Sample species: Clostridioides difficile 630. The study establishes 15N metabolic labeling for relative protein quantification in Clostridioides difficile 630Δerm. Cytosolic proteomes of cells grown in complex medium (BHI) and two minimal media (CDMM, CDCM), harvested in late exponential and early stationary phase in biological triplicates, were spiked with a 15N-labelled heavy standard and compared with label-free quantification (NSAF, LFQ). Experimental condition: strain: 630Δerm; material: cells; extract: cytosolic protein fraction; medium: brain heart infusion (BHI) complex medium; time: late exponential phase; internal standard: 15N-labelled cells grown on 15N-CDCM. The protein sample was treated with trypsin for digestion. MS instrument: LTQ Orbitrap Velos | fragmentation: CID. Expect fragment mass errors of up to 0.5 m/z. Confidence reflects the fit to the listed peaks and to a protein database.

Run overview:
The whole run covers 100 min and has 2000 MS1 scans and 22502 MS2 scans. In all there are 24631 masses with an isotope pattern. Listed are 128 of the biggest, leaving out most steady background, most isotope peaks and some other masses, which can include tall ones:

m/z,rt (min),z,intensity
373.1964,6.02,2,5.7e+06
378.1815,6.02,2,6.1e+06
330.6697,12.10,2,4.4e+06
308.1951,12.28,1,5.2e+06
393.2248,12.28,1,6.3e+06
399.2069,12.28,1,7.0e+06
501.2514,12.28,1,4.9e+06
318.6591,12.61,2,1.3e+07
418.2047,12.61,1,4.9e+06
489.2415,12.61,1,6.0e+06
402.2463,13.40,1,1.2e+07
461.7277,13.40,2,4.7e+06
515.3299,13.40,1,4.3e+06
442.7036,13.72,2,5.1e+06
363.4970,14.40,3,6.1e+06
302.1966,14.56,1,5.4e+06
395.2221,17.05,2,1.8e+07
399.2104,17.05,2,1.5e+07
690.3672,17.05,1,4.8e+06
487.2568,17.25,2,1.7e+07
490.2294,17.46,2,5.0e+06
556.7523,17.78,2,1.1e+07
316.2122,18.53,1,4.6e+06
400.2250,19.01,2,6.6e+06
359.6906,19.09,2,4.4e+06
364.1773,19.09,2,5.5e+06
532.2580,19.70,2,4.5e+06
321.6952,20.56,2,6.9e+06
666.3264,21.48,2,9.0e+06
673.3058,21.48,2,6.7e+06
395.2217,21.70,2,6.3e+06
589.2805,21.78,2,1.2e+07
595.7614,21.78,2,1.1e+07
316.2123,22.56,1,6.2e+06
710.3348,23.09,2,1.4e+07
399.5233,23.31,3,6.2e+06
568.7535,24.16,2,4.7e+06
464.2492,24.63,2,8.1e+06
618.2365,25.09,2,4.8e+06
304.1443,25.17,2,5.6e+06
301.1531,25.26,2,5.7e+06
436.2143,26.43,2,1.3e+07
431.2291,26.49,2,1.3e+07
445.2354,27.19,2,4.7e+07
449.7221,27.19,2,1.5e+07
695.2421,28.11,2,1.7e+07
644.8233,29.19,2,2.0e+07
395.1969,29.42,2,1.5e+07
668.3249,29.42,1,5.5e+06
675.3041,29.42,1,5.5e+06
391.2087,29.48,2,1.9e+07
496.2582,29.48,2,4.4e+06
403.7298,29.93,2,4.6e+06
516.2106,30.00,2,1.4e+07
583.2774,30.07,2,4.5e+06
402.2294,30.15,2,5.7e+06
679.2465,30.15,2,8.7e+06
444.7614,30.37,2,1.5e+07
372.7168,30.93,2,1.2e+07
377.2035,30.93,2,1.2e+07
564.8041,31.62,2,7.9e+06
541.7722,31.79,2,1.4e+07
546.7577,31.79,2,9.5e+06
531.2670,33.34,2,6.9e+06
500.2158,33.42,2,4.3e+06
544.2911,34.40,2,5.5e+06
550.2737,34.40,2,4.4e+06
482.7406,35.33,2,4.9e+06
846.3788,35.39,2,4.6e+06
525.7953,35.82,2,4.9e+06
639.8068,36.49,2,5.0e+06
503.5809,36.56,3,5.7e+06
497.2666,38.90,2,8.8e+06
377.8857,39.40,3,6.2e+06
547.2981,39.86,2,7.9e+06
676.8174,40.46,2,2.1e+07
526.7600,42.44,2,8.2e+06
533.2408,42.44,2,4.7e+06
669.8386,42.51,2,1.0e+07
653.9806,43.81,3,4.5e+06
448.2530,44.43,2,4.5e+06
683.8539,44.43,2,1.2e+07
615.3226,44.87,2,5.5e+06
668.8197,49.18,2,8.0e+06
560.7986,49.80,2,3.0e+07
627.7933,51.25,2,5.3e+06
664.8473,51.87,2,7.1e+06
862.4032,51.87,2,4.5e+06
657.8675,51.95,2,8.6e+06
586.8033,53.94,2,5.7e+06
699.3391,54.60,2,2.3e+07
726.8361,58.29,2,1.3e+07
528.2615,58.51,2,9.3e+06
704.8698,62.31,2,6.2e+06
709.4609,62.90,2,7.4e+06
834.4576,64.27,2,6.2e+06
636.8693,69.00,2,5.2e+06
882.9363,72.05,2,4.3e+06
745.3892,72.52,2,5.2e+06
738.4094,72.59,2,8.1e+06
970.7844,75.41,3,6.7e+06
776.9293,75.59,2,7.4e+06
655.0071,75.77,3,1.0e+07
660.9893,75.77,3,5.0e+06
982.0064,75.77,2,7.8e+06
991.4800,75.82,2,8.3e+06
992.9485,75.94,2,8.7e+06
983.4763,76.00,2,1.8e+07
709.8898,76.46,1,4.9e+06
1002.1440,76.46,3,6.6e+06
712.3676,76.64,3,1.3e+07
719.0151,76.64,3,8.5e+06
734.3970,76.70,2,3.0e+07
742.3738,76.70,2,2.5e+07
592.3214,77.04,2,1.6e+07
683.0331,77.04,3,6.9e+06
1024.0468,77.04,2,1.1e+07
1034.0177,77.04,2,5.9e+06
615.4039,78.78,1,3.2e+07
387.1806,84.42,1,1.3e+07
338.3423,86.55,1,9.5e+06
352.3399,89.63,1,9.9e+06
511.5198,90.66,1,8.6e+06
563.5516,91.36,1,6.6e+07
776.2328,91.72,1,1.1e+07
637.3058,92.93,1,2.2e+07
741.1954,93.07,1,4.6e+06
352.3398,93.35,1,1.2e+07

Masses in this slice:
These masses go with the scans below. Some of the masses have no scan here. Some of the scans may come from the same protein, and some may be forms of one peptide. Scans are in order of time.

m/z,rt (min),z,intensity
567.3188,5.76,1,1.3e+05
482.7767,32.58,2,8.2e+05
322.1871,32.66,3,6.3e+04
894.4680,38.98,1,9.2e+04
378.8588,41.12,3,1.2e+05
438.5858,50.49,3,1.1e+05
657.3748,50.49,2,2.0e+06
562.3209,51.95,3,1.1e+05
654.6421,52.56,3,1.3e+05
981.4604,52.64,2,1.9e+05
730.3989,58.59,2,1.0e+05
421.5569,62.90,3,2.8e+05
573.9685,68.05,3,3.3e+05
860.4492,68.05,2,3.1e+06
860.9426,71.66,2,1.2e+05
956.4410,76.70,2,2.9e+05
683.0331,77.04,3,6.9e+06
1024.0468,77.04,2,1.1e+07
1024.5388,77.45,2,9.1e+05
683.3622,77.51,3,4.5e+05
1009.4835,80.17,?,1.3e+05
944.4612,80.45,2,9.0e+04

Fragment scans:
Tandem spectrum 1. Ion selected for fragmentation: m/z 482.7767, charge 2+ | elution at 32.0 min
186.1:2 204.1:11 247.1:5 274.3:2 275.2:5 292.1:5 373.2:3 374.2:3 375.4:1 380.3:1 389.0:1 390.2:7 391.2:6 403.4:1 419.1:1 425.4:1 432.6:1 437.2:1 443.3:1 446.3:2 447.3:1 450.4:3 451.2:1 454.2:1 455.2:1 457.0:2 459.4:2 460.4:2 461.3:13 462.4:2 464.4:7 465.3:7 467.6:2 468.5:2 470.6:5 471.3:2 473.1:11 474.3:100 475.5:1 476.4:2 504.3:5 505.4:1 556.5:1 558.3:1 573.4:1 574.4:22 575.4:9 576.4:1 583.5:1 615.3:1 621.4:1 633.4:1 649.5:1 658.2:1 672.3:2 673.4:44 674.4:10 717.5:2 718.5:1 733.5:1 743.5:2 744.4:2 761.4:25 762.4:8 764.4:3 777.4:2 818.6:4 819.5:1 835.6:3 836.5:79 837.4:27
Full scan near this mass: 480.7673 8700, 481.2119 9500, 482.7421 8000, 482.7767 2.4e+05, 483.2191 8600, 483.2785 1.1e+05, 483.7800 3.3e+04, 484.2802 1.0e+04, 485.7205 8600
Best match: KYVLAGEGK (99%)
Peak identities:
y(2)+	204.1
b(2)-NH3+	275.2
b(2)+	292.1
b(3)-NH3+	374.2
b(3)-NH3+ 13C	375.4
y(4)+	390.2
b(3)+	391.2
y(5)+	461.3
y(5)+ 13C	462.4
b(4)+	504.3
b(4)+ 13C	505.4
y(6)+	574.4
y(7)+	673.4
y(7)+ 13C	674.4
b(7)-NH3+	744.4
b(7)+	761.4
b(7)+ 13C	762.4
y(8)+	836.5
y(8)+ 13C	837.4

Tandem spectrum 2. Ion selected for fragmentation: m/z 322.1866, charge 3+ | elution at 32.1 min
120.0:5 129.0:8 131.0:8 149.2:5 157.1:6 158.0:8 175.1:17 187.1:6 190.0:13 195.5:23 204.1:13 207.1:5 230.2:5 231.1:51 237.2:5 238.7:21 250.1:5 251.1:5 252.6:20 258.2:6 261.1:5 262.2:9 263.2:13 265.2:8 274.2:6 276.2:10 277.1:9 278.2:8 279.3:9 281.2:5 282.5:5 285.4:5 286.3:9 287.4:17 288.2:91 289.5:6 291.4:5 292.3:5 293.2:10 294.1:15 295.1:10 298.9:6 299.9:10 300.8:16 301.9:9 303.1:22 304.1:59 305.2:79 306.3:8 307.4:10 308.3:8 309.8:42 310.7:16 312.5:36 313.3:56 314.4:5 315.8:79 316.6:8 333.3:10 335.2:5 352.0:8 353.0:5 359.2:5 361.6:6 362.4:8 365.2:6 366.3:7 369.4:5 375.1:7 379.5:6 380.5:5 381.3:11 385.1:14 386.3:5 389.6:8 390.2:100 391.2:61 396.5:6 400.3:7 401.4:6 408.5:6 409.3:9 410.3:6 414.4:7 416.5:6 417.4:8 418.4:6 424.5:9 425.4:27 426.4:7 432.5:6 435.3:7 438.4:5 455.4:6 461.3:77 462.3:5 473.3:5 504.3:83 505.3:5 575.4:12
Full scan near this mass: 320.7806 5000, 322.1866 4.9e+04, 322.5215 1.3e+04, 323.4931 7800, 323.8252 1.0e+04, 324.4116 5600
The same neutral mass as scan 1, in a different charge state and at about the same time. Shared peaks include scan 1's b(4)+, y(2)+, y(4)+ and y(5)+.
Best match: KYVLAGEGK (99%)
Peak identities:
y(4)++	195.5
y(2)+	204.1
y(5)++	231.1
b(4)++	252.6
y(3)+	333.3
b(7)++	381.3
y(4)+	390.2
y(5)+	461.3
y(5)+ 13C	462.3
b(4)+	504.3
b(4)+ 13C	505.3
b(5)+	575.4

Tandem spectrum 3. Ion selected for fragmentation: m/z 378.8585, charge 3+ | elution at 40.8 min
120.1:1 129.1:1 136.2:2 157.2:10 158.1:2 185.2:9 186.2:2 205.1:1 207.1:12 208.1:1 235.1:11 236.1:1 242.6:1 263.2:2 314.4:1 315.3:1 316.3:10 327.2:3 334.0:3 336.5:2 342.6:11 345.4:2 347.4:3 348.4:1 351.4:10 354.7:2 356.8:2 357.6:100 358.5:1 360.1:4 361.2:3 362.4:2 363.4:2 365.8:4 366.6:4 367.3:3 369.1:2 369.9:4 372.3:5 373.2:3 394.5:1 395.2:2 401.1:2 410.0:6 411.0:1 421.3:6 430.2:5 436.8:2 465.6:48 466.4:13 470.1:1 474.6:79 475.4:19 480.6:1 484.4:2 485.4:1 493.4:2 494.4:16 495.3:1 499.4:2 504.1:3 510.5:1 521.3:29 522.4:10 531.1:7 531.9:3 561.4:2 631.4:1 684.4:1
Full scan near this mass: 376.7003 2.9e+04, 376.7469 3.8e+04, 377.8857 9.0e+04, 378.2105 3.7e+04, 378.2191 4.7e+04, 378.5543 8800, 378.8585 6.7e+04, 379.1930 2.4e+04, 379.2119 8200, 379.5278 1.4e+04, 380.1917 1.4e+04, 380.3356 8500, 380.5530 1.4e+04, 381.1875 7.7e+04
Best match: M[Oxidation]GAEVFHSLK (99%)
Peak identities:
y(5)++	316.3
y(6)++	365.8
y(7)++	430.2
y(8)++	465.6
y(4)+	484.4
y(9)++	494.4

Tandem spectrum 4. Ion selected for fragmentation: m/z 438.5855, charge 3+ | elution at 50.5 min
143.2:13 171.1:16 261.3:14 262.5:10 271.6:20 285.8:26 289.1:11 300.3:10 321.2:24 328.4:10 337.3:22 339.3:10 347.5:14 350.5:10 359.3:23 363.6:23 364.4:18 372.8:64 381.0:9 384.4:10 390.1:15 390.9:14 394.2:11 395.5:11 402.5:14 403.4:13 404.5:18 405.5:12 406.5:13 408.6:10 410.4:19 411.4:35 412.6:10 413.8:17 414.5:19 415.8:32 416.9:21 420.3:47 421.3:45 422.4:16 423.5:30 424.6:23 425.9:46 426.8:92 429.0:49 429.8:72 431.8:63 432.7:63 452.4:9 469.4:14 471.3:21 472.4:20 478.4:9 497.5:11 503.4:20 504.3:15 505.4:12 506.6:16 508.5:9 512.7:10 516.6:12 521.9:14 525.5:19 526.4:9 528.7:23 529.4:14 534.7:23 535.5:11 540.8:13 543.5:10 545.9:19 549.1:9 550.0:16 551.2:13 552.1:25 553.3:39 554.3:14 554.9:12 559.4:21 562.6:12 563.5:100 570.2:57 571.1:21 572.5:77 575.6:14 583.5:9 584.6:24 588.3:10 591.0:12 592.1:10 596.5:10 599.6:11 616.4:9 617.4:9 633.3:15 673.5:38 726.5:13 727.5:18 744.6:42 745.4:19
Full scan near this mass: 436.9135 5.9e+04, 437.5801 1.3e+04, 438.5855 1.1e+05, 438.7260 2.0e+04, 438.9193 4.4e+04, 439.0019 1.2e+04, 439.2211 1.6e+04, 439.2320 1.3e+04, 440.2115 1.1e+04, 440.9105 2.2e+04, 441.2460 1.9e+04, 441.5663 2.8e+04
Best match: GIENGVANSILVK (99%)
Peak identities:
a(2)+	143.2
b(2)+	171.1
b(6)++	285.8
b(3)+	300.3
y(6)++	337.3
y(3)+	359.3
y(7)++	372.8
p-H2O+++	432.7
b(5)+	471.3
b(10)++	478.4
y(5)+	559.4
b(6)+	570.2
b(6)+ 13C	571.1
y(11)++	572.5
b(12)++	584.6
y(6)+	673.5
y(7)+	744.6
y(7)+ 13C	745.4

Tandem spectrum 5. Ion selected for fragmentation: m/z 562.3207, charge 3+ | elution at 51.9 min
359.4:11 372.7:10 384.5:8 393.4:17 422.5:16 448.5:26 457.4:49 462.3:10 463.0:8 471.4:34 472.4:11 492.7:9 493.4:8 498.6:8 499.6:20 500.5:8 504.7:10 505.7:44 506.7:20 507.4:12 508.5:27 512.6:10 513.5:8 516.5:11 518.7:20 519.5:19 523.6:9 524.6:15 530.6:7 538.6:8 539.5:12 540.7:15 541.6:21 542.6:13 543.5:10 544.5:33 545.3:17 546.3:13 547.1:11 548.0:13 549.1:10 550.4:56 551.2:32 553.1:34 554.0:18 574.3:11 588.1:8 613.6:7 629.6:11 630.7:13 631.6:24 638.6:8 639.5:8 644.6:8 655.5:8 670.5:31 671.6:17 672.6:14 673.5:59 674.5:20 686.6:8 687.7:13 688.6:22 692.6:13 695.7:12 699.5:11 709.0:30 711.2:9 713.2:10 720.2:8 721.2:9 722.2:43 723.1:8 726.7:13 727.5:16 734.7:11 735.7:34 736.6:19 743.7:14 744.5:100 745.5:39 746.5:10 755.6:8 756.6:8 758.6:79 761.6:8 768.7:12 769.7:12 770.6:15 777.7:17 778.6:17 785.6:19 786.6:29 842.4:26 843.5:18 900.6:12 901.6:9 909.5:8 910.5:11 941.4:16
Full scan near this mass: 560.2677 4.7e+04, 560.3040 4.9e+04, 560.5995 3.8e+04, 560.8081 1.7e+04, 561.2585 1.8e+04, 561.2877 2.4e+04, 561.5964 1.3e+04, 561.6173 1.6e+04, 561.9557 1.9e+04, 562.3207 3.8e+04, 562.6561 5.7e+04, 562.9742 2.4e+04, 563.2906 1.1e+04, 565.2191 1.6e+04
Compared with scan 4, this peptide measures about 371.21 Da heavier. The peaks in common include scan 4's y(3)+, y(6)+ and y(7)+. Shifted by that mass, divided by the ion's charge: that scan's b(5)+ to 842.4 (b(8)+ here), b(6)+ to 941.4 (b(9)+ here), b(6)++ to 471.4 (b(9)++ here).
Best match: LEKGIEN[Deamidated]GVANSILVK (95%)
Peak identities:
y(3)+	359.4
b(9)++	471.4
y(10)++	508.5
y(12)++	629.6
b(6)+	670.5
b(6)+ 13C	671.6
y(6)+	673.5
y(6)+ 13C	674.5
y(14)++	722.2
y(7)+	744.5
y(7)+ 13C	745.5
y(15)++	786.6
b(8)+	842.4
y(9)+	900.6
y(9)+ 13C	901.6
b(9)+	941.4

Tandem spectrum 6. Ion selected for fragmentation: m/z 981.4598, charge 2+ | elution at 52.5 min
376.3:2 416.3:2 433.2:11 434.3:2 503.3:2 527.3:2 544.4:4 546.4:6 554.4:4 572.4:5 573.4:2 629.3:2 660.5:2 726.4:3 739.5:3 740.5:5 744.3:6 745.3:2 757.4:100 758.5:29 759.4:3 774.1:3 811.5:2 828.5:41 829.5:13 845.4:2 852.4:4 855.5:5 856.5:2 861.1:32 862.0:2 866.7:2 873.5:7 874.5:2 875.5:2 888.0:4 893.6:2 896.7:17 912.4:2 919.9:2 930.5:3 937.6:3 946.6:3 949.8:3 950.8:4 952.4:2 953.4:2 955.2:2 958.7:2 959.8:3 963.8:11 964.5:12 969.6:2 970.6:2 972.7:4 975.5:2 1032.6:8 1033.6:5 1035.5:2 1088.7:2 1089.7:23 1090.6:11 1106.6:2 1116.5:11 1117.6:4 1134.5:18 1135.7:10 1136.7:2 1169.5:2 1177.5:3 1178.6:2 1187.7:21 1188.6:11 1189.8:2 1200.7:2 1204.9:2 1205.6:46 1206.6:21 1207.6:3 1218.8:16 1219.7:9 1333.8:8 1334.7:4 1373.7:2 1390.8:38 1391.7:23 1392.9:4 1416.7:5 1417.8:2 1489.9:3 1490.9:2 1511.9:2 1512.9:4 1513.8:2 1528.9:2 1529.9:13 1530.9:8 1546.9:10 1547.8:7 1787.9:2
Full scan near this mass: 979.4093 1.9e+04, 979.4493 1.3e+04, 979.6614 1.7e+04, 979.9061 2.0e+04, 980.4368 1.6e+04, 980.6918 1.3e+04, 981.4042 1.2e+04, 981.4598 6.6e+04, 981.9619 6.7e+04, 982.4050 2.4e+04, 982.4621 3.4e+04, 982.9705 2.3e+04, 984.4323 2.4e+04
Best match: GLAC[Propionamide]GVGDEGGFAPNLGSNR (99%)
Peak identities:
y(3)+	376.3
y(4)+	433.2
y(4)+ 13C	434.3
a(6)+	544.4
y(5)+	546.4
b(6)-H2O+	554.4
b(6)+	572.4
b(6)+ 13C	573.4
b(7)+	629.3
y(6)+	660.5
b(8)-H2O+	726.4
y(7)-H2O+	739.5
y(7)-NH3+	740.5
b(8)+	744.3
b(8)+ 13C	745.3
y(7)+	757.4
y(7)+ 13C	758.5
y(16)++	774.1
y(8)-NH3+	811.5
y(8)+	828.5
y(8)+ 13C	829.5
b(9)-H2O+	855.5
b(9)-H2O+ 13C	856.5
y(17)++	861.1
b(9)+	873.5
b(9)+ 13C	874.5
y(18)++	896.7
b(10)+	930.5
b(11)-H2O+	969.6
b(11)-H2O+ 13C	970.6
p-H2O++	972.7
y(9)+	975.5
y(10)+	1032.6
y(10)+ 13C	1033.6
y(11)+	1089.7
y(11)+ 13C	1090.6
b(12)-H2O+	1116.5
b(12)-H2O+ 13C	1117.6
b(12)+	1134.5
b(12)+ 13C	1135.7
b(13)-H2O+	1187.7
b(13)-H2O+ 13C	1188.6
y(12)-H2O+	1200.7
b(13)+	1205.6
b(13)+ 13C	1206.6
y(12)+	1218.8
y(12)+ 13C	1219.7
y(13)+	1333.8
y(13)+ 13C	1334.7
y(14)+	1390.8
y(14)+ 13C	1391.7
b(15)+	1416.7
b(15)+ 13C	1417.8
y(15)+	1489.9
y(15)+ 13C	1490.9
b(16)-H2O+	1511.9
b(16)-NH3+	1512.9
b(16)-NH3+ 13C	1513.8
b(16)+	1529.9
b(16)+ 13C	1530.9
y(16)+	1546.9
y(16)+ 13C	1547.8
b(19)+	1787.9

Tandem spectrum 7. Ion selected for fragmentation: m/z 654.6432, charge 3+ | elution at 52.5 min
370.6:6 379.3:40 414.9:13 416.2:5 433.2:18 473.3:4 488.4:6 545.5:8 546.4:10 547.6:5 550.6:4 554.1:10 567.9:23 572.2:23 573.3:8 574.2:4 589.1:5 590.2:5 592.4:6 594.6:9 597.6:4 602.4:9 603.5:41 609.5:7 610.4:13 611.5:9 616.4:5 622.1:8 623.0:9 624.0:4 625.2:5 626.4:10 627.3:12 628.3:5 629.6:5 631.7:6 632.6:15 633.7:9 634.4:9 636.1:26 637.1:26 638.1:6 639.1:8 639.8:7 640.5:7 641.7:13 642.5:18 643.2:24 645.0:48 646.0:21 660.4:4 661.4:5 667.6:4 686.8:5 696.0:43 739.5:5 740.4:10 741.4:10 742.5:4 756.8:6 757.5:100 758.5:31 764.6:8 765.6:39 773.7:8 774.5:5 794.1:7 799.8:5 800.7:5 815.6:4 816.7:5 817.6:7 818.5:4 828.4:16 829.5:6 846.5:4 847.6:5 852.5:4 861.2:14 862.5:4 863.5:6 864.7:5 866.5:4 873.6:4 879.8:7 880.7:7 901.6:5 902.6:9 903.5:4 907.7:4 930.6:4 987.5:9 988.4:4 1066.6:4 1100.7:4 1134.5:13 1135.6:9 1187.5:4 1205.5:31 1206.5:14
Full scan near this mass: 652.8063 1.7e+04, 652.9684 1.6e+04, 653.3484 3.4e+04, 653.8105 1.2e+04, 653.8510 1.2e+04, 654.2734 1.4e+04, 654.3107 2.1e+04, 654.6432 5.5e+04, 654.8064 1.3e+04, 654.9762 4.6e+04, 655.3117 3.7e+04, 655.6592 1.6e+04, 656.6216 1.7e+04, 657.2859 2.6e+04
The same neutral mass as scan 6, at another charge and at about the same time. Recurring here: that scan's b(12)+, b(13)+, y(4)+, y(5)+, y(6)+, y(7)+, y(8)+ and y(17)++.
Best match: GLAC[Propionamide]GVGDEGGFAPNLGSNR (99%)
Peak identities:
y(7)++	379.3
y(8)++	414.9
y(4)+	433.2
b(5)+	473.3
y(5)+	546.4
y(5)+ 13C	547.6
b(12)++	567.9
b(6)+	572.2
b(6)+ 13C	573.3
b(13)++	603.5
y(6)+	660.4
y(14)++	696.0
y(7)-NH3+	740.4
y(7)+	757.5
y(7)+ 13C	758.5
b(16)++	765.6
y(8)+	828.4
y(8)+ 13C	829.5
y(17)++	861.2
b(10)+	930.6
b(11)+	987.5
b(11)+ 13C	988.4
b(12)+	1134.5
b(12)+ 13C	1135.6
b(13)-H2O+	1187.5
b(13)+	1205.5
b(13)+ 13C	1206.5

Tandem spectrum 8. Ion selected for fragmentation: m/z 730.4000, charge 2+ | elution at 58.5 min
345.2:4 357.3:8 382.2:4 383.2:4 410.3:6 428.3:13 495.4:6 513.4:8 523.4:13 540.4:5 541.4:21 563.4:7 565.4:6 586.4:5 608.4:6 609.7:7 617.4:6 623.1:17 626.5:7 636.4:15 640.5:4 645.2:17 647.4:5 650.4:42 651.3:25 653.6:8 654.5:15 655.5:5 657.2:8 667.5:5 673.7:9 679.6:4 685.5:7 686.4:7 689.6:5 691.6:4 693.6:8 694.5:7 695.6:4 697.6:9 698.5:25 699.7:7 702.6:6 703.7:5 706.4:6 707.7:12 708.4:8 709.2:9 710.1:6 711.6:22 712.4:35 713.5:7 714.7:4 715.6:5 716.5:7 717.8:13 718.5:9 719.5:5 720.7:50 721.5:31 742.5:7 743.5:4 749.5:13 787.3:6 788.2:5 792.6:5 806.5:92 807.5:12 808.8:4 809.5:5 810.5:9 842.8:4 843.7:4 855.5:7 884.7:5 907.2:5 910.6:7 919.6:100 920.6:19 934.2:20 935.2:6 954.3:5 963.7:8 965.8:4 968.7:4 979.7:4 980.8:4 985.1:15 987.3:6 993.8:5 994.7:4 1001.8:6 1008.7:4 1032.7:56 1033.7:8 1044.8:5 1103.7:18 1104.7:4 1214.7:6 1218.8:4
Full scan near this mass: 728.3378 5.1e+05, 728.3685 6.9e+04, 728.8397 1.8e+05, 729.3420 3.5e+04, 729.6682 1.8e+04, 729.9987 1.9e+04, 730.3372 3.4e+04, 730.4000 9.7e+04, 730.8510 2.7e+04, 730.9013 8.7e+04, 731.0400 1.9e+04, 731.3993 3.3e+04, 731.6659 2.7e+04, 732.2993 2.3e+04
Best match: LGAN[Deamidated]AILGVSM[Oxidation]AVAR (98%)
Peak identities:
y(3)+	345.2
b(4)+	357.3
b(5)-H2O+	410.3
b(5)+	428.3
a(6)+	513.4
b(6)-H2O+	523.4
b(6)+	541.4
y(5)+	563.4
b(7)-H2O+	636.4
y(6)+	650.4
b(7)+	654.5
b(7)+ 13C	655.5
b(8)+	711.6
y(7)+	749.5
b(9)-H2O+	792.6
y(8)+	806.5
y(8)+ 13C	807.5
b(9)+	810.5
y(9)+	919.6
y(9)+ 13C	920.6
y(10)+	1032.7
y(10)+ 13C	1033.7
b(11)+	1044.8
y(11)+	1103.7
y(11)+ 13C	1104.7
b(13)+	1214.7
y(12)+	1218.8

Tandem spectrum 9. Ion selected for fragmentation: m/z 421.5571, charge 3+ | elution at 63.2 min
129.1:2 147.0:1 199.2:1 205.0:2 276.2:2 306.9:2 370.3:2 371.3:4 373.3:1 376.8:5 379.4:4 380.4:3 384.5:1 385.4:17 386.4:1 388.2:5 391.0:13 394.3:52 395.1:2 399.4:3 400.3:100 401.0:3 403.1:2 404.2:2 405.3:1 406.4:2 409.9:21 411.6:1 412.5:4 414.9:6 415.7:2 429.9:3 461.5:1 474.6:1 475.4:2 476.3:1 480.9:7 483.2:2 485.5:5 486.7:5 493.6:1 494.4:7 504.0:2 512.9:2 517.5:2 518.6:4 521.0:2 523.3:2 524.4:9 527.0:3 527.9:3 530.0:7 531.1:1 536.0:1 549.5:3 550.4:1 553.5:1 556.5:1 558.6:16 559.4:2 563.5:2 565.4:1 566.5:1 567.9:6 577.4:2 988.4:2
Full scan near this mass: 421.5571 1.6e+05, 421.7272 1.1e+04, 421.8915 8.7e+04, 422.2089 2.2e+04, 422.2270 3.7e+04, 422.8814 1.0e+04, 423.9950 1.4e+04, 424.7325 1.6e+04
Relative to scan 3, this peptide measures about 128.10 Da heavier. Shifted by that mass, divided by the ion's charge: scan 3's y(7)++ to 494.4 (y(8)++ here), y(8)++ to 530.0 (y(9)++ here), y(9)++ to 558.6 (y(10)++ here).
Best match: M[Oxidation]GAEVFHSLKK (99%)
Peak identities:
b(7)++	394.3
y(4)+	475.4
y(8)++	494.4
y(9)++	530.0
y(10)++	558.6

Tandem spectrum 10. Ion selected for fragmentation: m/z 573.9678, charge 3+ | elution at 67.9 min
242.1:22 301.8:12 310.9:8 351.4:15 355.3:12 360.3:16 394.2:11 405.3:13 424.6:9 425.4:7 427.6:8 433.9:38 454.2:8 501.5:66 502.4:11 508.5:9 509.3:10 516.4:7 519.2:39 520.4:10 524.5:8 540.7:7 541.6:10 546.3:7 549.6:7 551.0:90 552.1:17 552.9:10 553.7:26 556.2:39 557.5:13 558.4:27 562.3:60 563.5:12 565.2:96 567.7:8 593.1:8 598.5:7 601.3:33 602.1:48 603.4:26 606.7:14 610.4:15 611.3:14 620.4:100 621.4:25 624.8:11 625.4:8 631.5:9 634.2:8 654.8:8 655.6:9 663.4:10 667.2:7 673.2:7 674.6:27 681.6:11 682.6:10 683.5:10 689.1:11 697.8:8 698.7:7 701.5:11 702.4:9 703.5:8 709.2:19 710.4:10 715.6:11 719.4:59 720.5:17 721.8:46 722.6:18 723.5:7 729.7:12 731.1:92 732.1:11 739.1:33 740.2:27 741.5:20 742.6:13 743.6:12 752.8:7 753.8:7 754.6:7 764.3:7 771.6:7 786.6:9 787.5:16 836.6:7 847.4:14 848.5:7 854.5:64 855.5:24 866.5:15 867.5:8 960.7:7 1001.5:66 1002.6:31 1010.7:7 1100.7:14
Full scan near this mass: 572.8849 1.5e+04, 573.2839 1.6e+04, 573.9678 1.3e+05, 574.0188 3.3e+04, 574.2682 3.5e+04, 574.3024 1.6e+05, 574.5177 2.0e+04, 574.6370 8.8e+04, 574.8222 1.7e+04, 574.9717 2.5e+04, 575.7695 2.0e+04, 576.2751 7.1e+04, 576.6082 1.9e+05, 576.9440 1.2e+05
Best match: LQLVGDDLFVTNTER (99%)
Peak identities:
b(2)+	242.1
y(5)++	310.9
b(3)+	355.3
y(6)++	360.3
y(3)+	405.3
y(7)++	433.9
b(4)+	454.2
b(9)++	501.5
y(4)+	519.2
y(4)+ 13C	520.4
b(10)++	551.0
b(11)++	601.3
y(5)+	620.4
y(5)+ 13C	621.4
y(12)++	683.5
y(6)+	719.4
y(6)+ 13C	720.5
b(7)+	741.5
b(8)+	854.5
b(8)+ 13C	855.5
y(7)+	866.5
y(7)+ 13C	867.5
b(9)+	1001.5
b(9)+ 13C	1002.6

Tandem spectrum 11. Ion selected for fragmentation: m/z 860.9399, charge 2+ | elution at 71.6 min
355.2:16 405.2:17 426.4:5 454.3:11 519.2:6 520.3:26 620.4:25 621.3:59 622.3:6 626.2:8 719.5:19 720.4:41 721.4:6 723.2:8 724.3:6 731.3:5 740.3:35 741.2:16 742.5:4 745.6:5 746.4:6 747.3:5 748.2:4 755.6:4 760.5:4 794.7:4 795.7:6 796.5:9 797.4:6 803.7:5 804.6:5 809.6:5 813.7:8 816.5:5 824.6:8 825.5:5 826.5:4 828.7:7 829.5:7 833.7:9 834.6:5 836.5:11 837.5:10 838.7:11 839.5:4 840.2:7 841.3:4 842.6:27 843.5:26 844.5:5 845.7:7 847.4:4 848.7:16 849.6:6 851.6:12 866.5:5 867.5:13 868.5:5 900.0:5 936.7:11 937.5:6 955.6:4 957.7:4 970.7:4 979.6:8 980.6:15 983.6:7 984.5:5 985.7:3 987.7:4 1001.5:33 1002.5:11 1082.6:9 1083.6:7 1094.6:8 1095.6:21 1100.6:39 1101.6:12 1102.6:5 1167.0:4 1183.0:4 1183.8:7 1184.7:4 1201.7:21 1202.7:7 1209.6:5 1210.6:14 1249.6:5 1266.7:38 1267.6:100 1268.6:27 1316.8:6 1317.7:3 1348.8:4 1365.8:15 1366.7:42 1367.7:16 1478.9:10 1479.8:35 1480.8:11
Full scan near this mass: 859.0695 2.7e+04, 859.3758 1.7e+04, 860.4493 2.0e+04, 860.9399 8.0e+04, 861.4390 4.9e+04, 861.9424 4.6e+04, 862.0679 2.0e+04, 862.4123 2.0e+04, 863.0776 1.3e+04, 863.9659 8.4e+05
Relative to scan 10, the neutral mass is about 0.98 Da heavier. Shared peaks include that scan's b(3)+, b(4)+, b(9)+ and y(3)+.
Best match: LQLVGDDLFVTN[Deamidated]TER (98%)
Peak identities:
b(3)+	355.2
y(3)+	405.2
a(4)+	426.4
b(4)+	454.3
y(4)+	520.3
y(5)+	621.3
y(5)+ 13C	622.3
y(6)+	720.4
y(6)+ 13C	721.4
y(13)++	740.3
b(8)-H2O+	836.5
y(7)+	867.5
y(7)+ 13C	868.5
y(8)+	980.6
b(9)-H2O+	983.6
b(9)+	1001.5
b(9)+ 13C	1002.5
b(10)-H2O+	1082.6
y(9)+	1095.6
b(10)+	1100.6
b(10)+ 13C	1101.6
b(11)+	1201.7
b(11)+ 13C	1202.7
y(10)+	1210.6
y(11)-H2O+	1249.6
y(11)+	1267.6
y(11)+ 13C	1268.6
b(12)+	1316.8
b(12)+ 13C	1317.7
y(12)+	1366.7
y(12)+ 13C	1367.7
y(13)+	1479.8
y(13)+ 13C	1480.8

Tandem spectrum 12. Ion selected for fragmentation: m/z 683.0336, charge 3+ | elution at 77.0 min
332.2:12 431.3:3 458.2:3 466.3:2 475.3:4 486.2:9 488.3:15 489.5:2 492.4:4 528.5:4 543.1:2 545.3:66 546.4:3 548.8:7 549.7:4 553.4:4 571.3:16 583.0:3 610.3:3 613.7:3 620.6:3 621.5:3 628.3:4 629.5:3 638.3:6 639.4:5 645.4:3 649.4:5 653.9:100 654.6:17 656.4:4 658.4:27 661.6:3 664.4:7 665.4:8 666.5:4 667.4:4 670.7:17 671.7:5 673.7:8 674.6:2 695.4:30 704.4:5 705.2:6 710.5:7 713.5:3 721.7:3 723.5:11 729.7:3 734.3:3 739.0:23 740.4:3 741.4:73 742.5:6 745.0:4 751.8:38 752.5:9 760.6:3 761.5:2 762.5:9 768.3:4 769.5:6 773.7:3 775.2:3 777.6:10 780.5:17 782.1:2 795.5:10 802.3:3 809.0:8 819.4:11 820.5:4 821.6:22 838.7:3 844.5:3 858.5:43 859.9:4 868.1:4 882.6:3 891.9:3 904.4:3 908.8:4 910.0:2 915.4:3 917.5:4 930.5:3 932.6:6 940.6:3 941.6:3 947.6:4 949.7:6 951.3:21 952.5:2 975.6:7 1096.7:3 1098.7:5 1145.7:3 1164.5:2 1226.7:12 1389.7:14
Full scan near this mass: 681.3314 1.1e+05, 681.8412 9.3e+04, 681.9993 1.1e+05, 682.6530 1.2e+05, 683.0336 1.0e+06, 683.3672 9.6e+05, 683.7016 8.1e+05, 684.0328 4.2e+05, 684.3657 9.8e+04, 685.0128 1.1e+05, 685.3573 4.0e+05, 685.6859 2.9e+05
Best match: AAADEIGLPLFQYLGGVNAK (99%)
Peak identities:
y(3)+	332.2
y(4)+	431.3
b(5)+	458.2
y(5)+	488.3
y(5)+ 13C	489.5
y(6)+	545.3
y(6)+ 13C	546.4
y(10)++	548.8
b(6)+	571.3
b(7)-H2O+	610.3
b(7)+	628.3
y(12)++	653.9
y(7)+	658.4
b(13)++	695.4
y(13)++	710.5
b(8)-H2O+	723.5
y(14)++	739.0
b(8)+	741.4
b(8)+ 13C	742.5
b(14)++	751.8
b(15)++	780.5
y(15)++	795.5
b(16)++	809.0
y(8)+	821.6
b(17)++	858.5
y(17)++	917.5
b(19)++	951.3
y(10)+	1096.7
b(11)+	1098.7
b(12)+	1226.7
b(13)+	1389.7

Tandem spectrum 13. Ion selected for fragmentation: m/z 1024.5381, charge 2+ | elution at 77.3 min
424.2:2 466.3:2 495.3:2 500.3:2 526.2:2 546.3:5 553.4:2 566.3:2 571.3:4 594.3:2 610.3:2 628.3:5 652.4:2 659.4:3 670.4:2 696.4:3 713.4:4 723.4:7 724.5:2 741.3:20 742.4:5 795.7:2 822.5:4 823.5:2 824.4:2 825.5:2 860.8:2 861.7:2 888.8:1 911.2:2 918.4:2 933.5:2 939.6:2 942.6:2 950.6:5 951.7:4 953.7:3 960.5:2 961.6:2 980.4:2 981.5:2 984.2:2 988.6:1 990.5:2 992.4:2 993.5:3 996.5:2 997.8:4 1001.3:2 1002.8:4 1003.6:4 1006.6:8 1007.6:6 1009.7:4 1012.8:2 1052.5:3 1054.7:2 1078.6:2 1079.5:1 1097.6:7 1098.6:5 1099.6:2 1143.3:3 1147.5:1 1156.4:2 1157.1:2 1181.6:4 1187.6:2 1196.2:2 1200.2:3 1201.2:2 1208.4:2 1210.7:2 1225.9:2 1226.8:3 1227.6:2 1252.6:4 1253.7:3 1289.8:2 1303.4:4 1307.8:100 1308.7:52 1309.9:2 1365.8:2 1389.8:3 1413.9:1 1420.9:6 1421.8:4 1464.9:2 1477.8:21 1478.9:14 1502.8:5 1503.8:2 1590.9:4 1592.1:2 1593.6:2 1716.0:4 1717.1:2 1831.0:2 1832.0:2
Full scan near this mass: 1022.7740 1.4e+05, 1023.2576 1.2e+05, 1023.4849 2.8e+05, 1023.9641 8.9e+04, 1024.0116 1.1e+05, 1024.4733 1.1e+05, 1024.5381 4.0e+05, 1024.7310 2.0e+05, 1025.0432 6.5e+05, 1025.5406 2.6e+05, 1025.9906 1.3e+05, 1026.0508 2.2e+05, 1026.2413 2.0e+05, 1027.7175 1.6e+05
Against scan 12, the neutral mass is about 0.98 Da heavier. Shared peaks include scan 12's b(6)+, b(7)+, b(8)+, b(11)+, b(12)+ and b(13)+.
Best match: AAADEIGLPLFQYLGGVN[Deamidated]AK (95%)
Peak identities:
y(6)+	546.3
b(6)+	571.3
b(7)+	628.3
y(7)+	659.4
a(8)+	713.4
b(8)-H2O+	723.4
b(8)-H2O+ 13C	724.5
b(8)+	741.3
b(8)+ 13C	742.4
y(8)+	822.5
y(8)+ 13C	823.5
y(9)+	950.6
y(10)+	1097.6
b(11)+	1098.6
b(11)+ 13C	1099.6
y(11)+	1210.7
b(12)+	1226.8
b(12)+ 13C	1227.6
y(12)+	1307.8
y(12)+ 13C	1308.7
b(13)+	1389.8
y(13)+	1420.9
y(13)+ 13C	1421.8
y(14)+	1477.8
y(14)+ 13C	1478.9
b(14)+	1502.8
b(14)+ 13C	1503.8
y(15)+	1590.9
b(17)+	1716.0
b(17)+ 13C	1717.1
b(18)+	1831.0
b(18)+ 13C	1832.0

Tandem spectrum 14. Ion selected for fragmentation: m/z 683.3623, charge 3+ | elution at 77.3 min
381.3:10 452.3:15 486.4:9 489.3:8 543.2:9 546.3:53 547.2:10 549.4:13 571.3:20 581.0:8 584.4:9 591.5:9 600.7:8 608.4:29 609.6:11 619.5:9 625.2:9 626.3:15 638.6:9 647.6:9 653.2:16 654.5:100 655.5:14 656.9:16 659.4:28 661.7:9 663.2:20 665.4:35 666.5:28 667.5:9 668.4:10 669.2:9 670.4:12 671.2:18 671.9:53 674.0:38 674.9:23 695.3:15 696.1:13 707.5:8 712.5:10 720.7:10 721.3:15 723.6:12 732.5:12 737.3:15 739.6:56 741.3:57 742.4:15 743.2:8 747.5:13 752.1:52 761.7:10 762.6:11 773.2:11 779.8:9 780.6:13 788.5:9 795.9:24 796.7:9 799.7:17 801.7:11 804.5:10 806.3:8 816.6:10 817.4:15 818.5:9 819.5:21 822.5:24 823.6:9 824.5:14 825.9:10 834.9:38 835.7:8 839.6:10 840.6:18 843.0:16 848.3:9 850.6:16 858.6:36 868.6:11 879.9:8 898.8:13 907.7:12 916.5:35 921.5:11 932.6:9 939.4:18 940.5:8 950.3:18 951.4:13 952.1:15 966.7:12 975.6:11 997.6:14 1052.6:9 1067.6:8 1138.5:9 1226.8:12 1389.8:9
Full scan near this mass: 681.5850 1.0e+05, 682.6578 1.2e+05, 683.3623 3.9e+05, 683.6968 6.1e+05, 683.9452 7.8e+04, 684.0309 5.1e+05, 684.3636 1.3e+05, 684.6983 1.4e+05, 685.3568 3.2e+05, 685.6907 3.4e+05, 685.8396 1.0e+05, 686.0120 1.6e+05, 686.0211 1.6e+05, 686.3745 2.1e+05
Same neutral mass as scan 13, at another charge and at about the same time. The peaks in common include scan 13's b(6)+, b(8)+, b(13)+, y(6)+, y(7)+ and y(8)+.
Best match: AAADEIGLPLFQYLGGVN[Deamidated]AK (85%)
Peak identities:
y(5)+	489.3
y(6)+	546.3
y(6)+ 13C	547.2
y(10)++	549.4
b(6)+	571.3
y(12)++	654.5
y(7)+	659.4
y(14)++	739.6
b(8)+	741.3
b(8)+ 13C	742.4
b(14)++	752.1
b(15)++	780.6
y(15)++	795.9
y(8)-H2O+	804.5
y(8)+	822.5
y(8)+ 13C	823.6
b(17)++	858.6
b(13)+	1389.8

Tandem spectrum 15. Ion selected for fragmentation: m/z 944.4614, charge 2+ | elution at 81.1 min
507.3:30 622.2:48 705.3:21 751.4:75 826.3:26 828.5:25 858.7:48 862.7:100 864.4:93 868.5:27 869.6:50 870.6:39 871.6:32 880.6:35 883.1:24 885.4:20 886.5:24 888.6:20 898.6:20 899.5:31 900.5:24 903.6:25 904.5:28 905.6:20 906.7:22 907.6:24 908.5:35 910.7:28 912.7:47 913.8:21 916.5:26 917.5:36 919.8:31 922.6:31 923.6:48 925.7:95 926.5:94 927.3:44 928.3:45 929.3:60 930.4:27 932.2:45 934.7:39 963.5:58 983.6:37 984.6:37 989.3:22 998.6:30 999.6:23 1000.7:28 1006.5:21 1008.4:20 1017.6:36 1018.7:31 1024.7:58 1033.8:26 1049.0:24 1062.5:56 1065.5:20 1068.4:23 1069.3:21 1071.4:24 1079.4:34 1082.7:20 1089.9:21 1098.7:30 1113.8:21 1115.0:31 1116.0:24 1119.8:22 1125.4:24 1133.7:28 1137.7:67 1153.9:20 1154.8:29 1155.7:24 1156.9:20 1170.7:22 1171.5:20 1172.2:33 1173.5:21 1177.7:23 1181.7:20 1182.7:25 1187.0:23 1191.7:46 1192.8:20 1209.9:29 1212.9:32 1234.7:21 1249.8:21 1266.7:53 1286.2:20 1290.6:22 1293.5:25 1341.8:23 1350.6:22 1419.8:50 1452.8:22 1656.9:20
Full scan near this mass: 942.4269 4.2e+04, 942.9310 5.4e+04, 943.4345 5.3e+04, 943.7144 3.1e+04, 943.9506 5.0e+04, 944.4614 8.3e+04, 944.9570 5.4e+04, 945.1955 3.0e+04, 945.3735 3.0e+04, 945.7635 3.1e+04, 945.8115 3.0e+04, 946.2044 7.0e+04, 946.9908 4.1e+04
Best match: GNPTVEVEVVLEDGAM[Oxidation]GR (99%)
Peak identities:
y(5)+	507.3
y(6)+	622.2
y(7)+	751.4
b(8)+	826.3
y(8)+	864.4
b(9)-H2O+	907.6
b(9)+	925.7
y(9)+	963.5
b(10)-H2O+	1006.5
b(10)+	1024.7
y(10)+	1062.5
b(11)-H2O+	1119.8
b(11)+	1137.7
y(11)+	1191.7
y(11)+ 13C	1192.8
b(12)+	1266.7
y(12)+	1290.6
y(13)+	1419.8
b(16)+	1656.9

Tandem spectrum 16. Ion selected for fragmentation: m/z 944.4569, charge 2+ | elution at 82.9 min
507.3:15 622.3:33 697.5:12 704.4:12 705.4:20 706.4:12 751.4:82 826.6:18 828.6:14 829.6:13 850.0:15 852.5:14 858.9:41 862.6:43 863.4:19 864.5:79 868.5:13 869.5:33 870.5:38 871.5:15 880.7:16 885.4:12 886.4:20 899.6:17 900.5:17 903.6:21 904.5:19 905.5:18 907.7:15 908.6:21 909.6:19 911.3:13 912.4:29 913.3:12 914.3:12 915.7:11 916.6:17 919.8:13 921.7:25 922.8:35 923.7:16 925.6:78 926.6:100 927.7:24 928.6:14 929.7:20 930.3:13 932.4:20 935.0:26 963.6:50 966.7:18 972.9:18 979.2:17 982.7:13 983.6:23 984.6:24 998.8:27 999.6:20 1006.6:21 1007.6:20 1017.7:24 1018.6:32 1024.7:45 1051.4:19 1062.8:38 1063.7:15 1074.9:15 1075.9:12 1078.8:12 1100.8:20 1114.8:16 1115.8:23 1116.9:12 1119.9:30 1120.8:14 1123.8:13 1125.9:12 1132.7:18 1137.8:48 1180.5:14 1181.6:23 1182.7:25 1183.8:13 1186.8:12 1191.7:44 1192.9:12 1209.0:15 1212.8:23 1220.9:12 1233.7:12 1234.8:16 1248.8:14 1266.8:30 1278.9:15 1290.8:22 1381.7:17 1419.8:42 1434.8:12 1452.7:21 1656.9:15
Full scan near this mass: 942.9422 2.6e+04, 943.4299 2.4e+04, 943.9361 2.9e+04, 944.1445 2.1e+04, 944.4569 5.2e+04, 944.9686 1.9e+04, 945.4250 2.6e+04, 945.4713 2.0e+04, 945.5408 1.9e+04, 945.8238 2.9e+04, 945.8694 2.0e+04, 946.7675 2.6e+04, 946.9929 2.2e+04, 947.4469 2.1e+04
The same precursor as scan 15, but 2 min later. Recurring here: that scan's y(6)+, y(7)+, y(8)+, y(9)+, y(10)+, y(11)+, y(12)+ and y(13)+.
Best match: GNPTVEVEVVLEDGAM[Oxidation]GR (99%)
Peak identities:
y(5)+	507.3
y(6)+	622.3
b(7)+	697.5
y(7)+	751.4
b(8)+	826.6
y(16)++	858.9
y(8)+	864.5
b(9)-NH3+	908.6
b(9)+	925.6
y(9)+	963.6
b(10)-H2O+	1006.6
b(10)+	1024.7
y(10)+	1062.8
y(10)+ 13C	1063.7
b(11)+	1137.8
y(11)+	1191.7
y(11)+ 13C	1192.9
b(12)-H2O+	1248.8
b(12)+	1266.8
y(12)+	1290.8
b(13)+	1381.7
y(13)+	1419.8
b(16)+	1656.9

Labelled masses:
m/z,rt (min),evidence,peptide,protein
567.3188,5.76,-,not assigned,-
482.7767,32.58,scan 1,KYVLAGEGK,eno
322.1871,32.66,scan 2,KYVLAGEGK,eno
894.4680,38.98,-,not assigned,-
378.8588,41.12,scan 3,M[Oxidation]GAEVFHSLK,eno (or a close relative)
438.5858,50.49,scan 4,GIENGVANSILVK,eno
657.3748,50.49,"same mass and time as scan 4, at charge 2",GIENGVANSILVK,eno
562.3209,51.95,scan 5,LEKGIEN[Deamidated]GVANSILVK,eno
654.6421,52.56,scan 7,GLAC[Propionamide]GVGDEGGFAPNLGSNR,eno
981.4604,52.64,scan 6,GLAC[Propionamide]GVGDEGGFAPNLGSNR,eno
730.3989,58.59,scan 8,LGAN[Deamidated]AILGVSM[Oxidation]AVAR,eno
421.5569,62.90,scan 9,M[Oxidation]GAEVFHSLKK,eno (or a close relative)
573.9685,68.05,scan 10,LQLVGDDLFVTNTER,eno
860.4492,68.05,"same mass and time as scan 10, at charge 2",LQLVGDDLFVTNTER,eno
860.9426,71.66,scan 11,LQLVGDDLFVTN[Deamidated]TER,eno
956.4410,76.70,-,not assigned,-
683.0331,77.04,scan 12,AAADEIGLPLFQYLGGVNAK,eno
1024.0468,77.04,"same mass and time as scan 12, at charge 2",AAADEIGLPLFQYLGGVNAK,eno
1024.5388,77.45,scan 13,AAADEIGLPLFQYLGGVN[Deamidated]AK,eno
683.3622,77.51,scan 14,AAADEIGLPLFQYLGGVN[Deamidated]AK,eno
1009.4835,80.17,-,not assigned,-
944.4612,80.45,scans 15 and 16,GNPTVEVEVVLEDGAM[Oxidation]GR,eno

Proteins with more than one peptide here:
- Scans 1, 2, 3, 4, 5, 6, 7, 8, 9, 10, 11, 12, 13, 14, 15 and 16: 10 peptides of Enolase (eno, Q181T5). These scans cover residues 17-34, 106-140, 181-191, 197-216, 255-263 and 309-339 of its 430 residues. 2 of the peptides could also come from a close relative.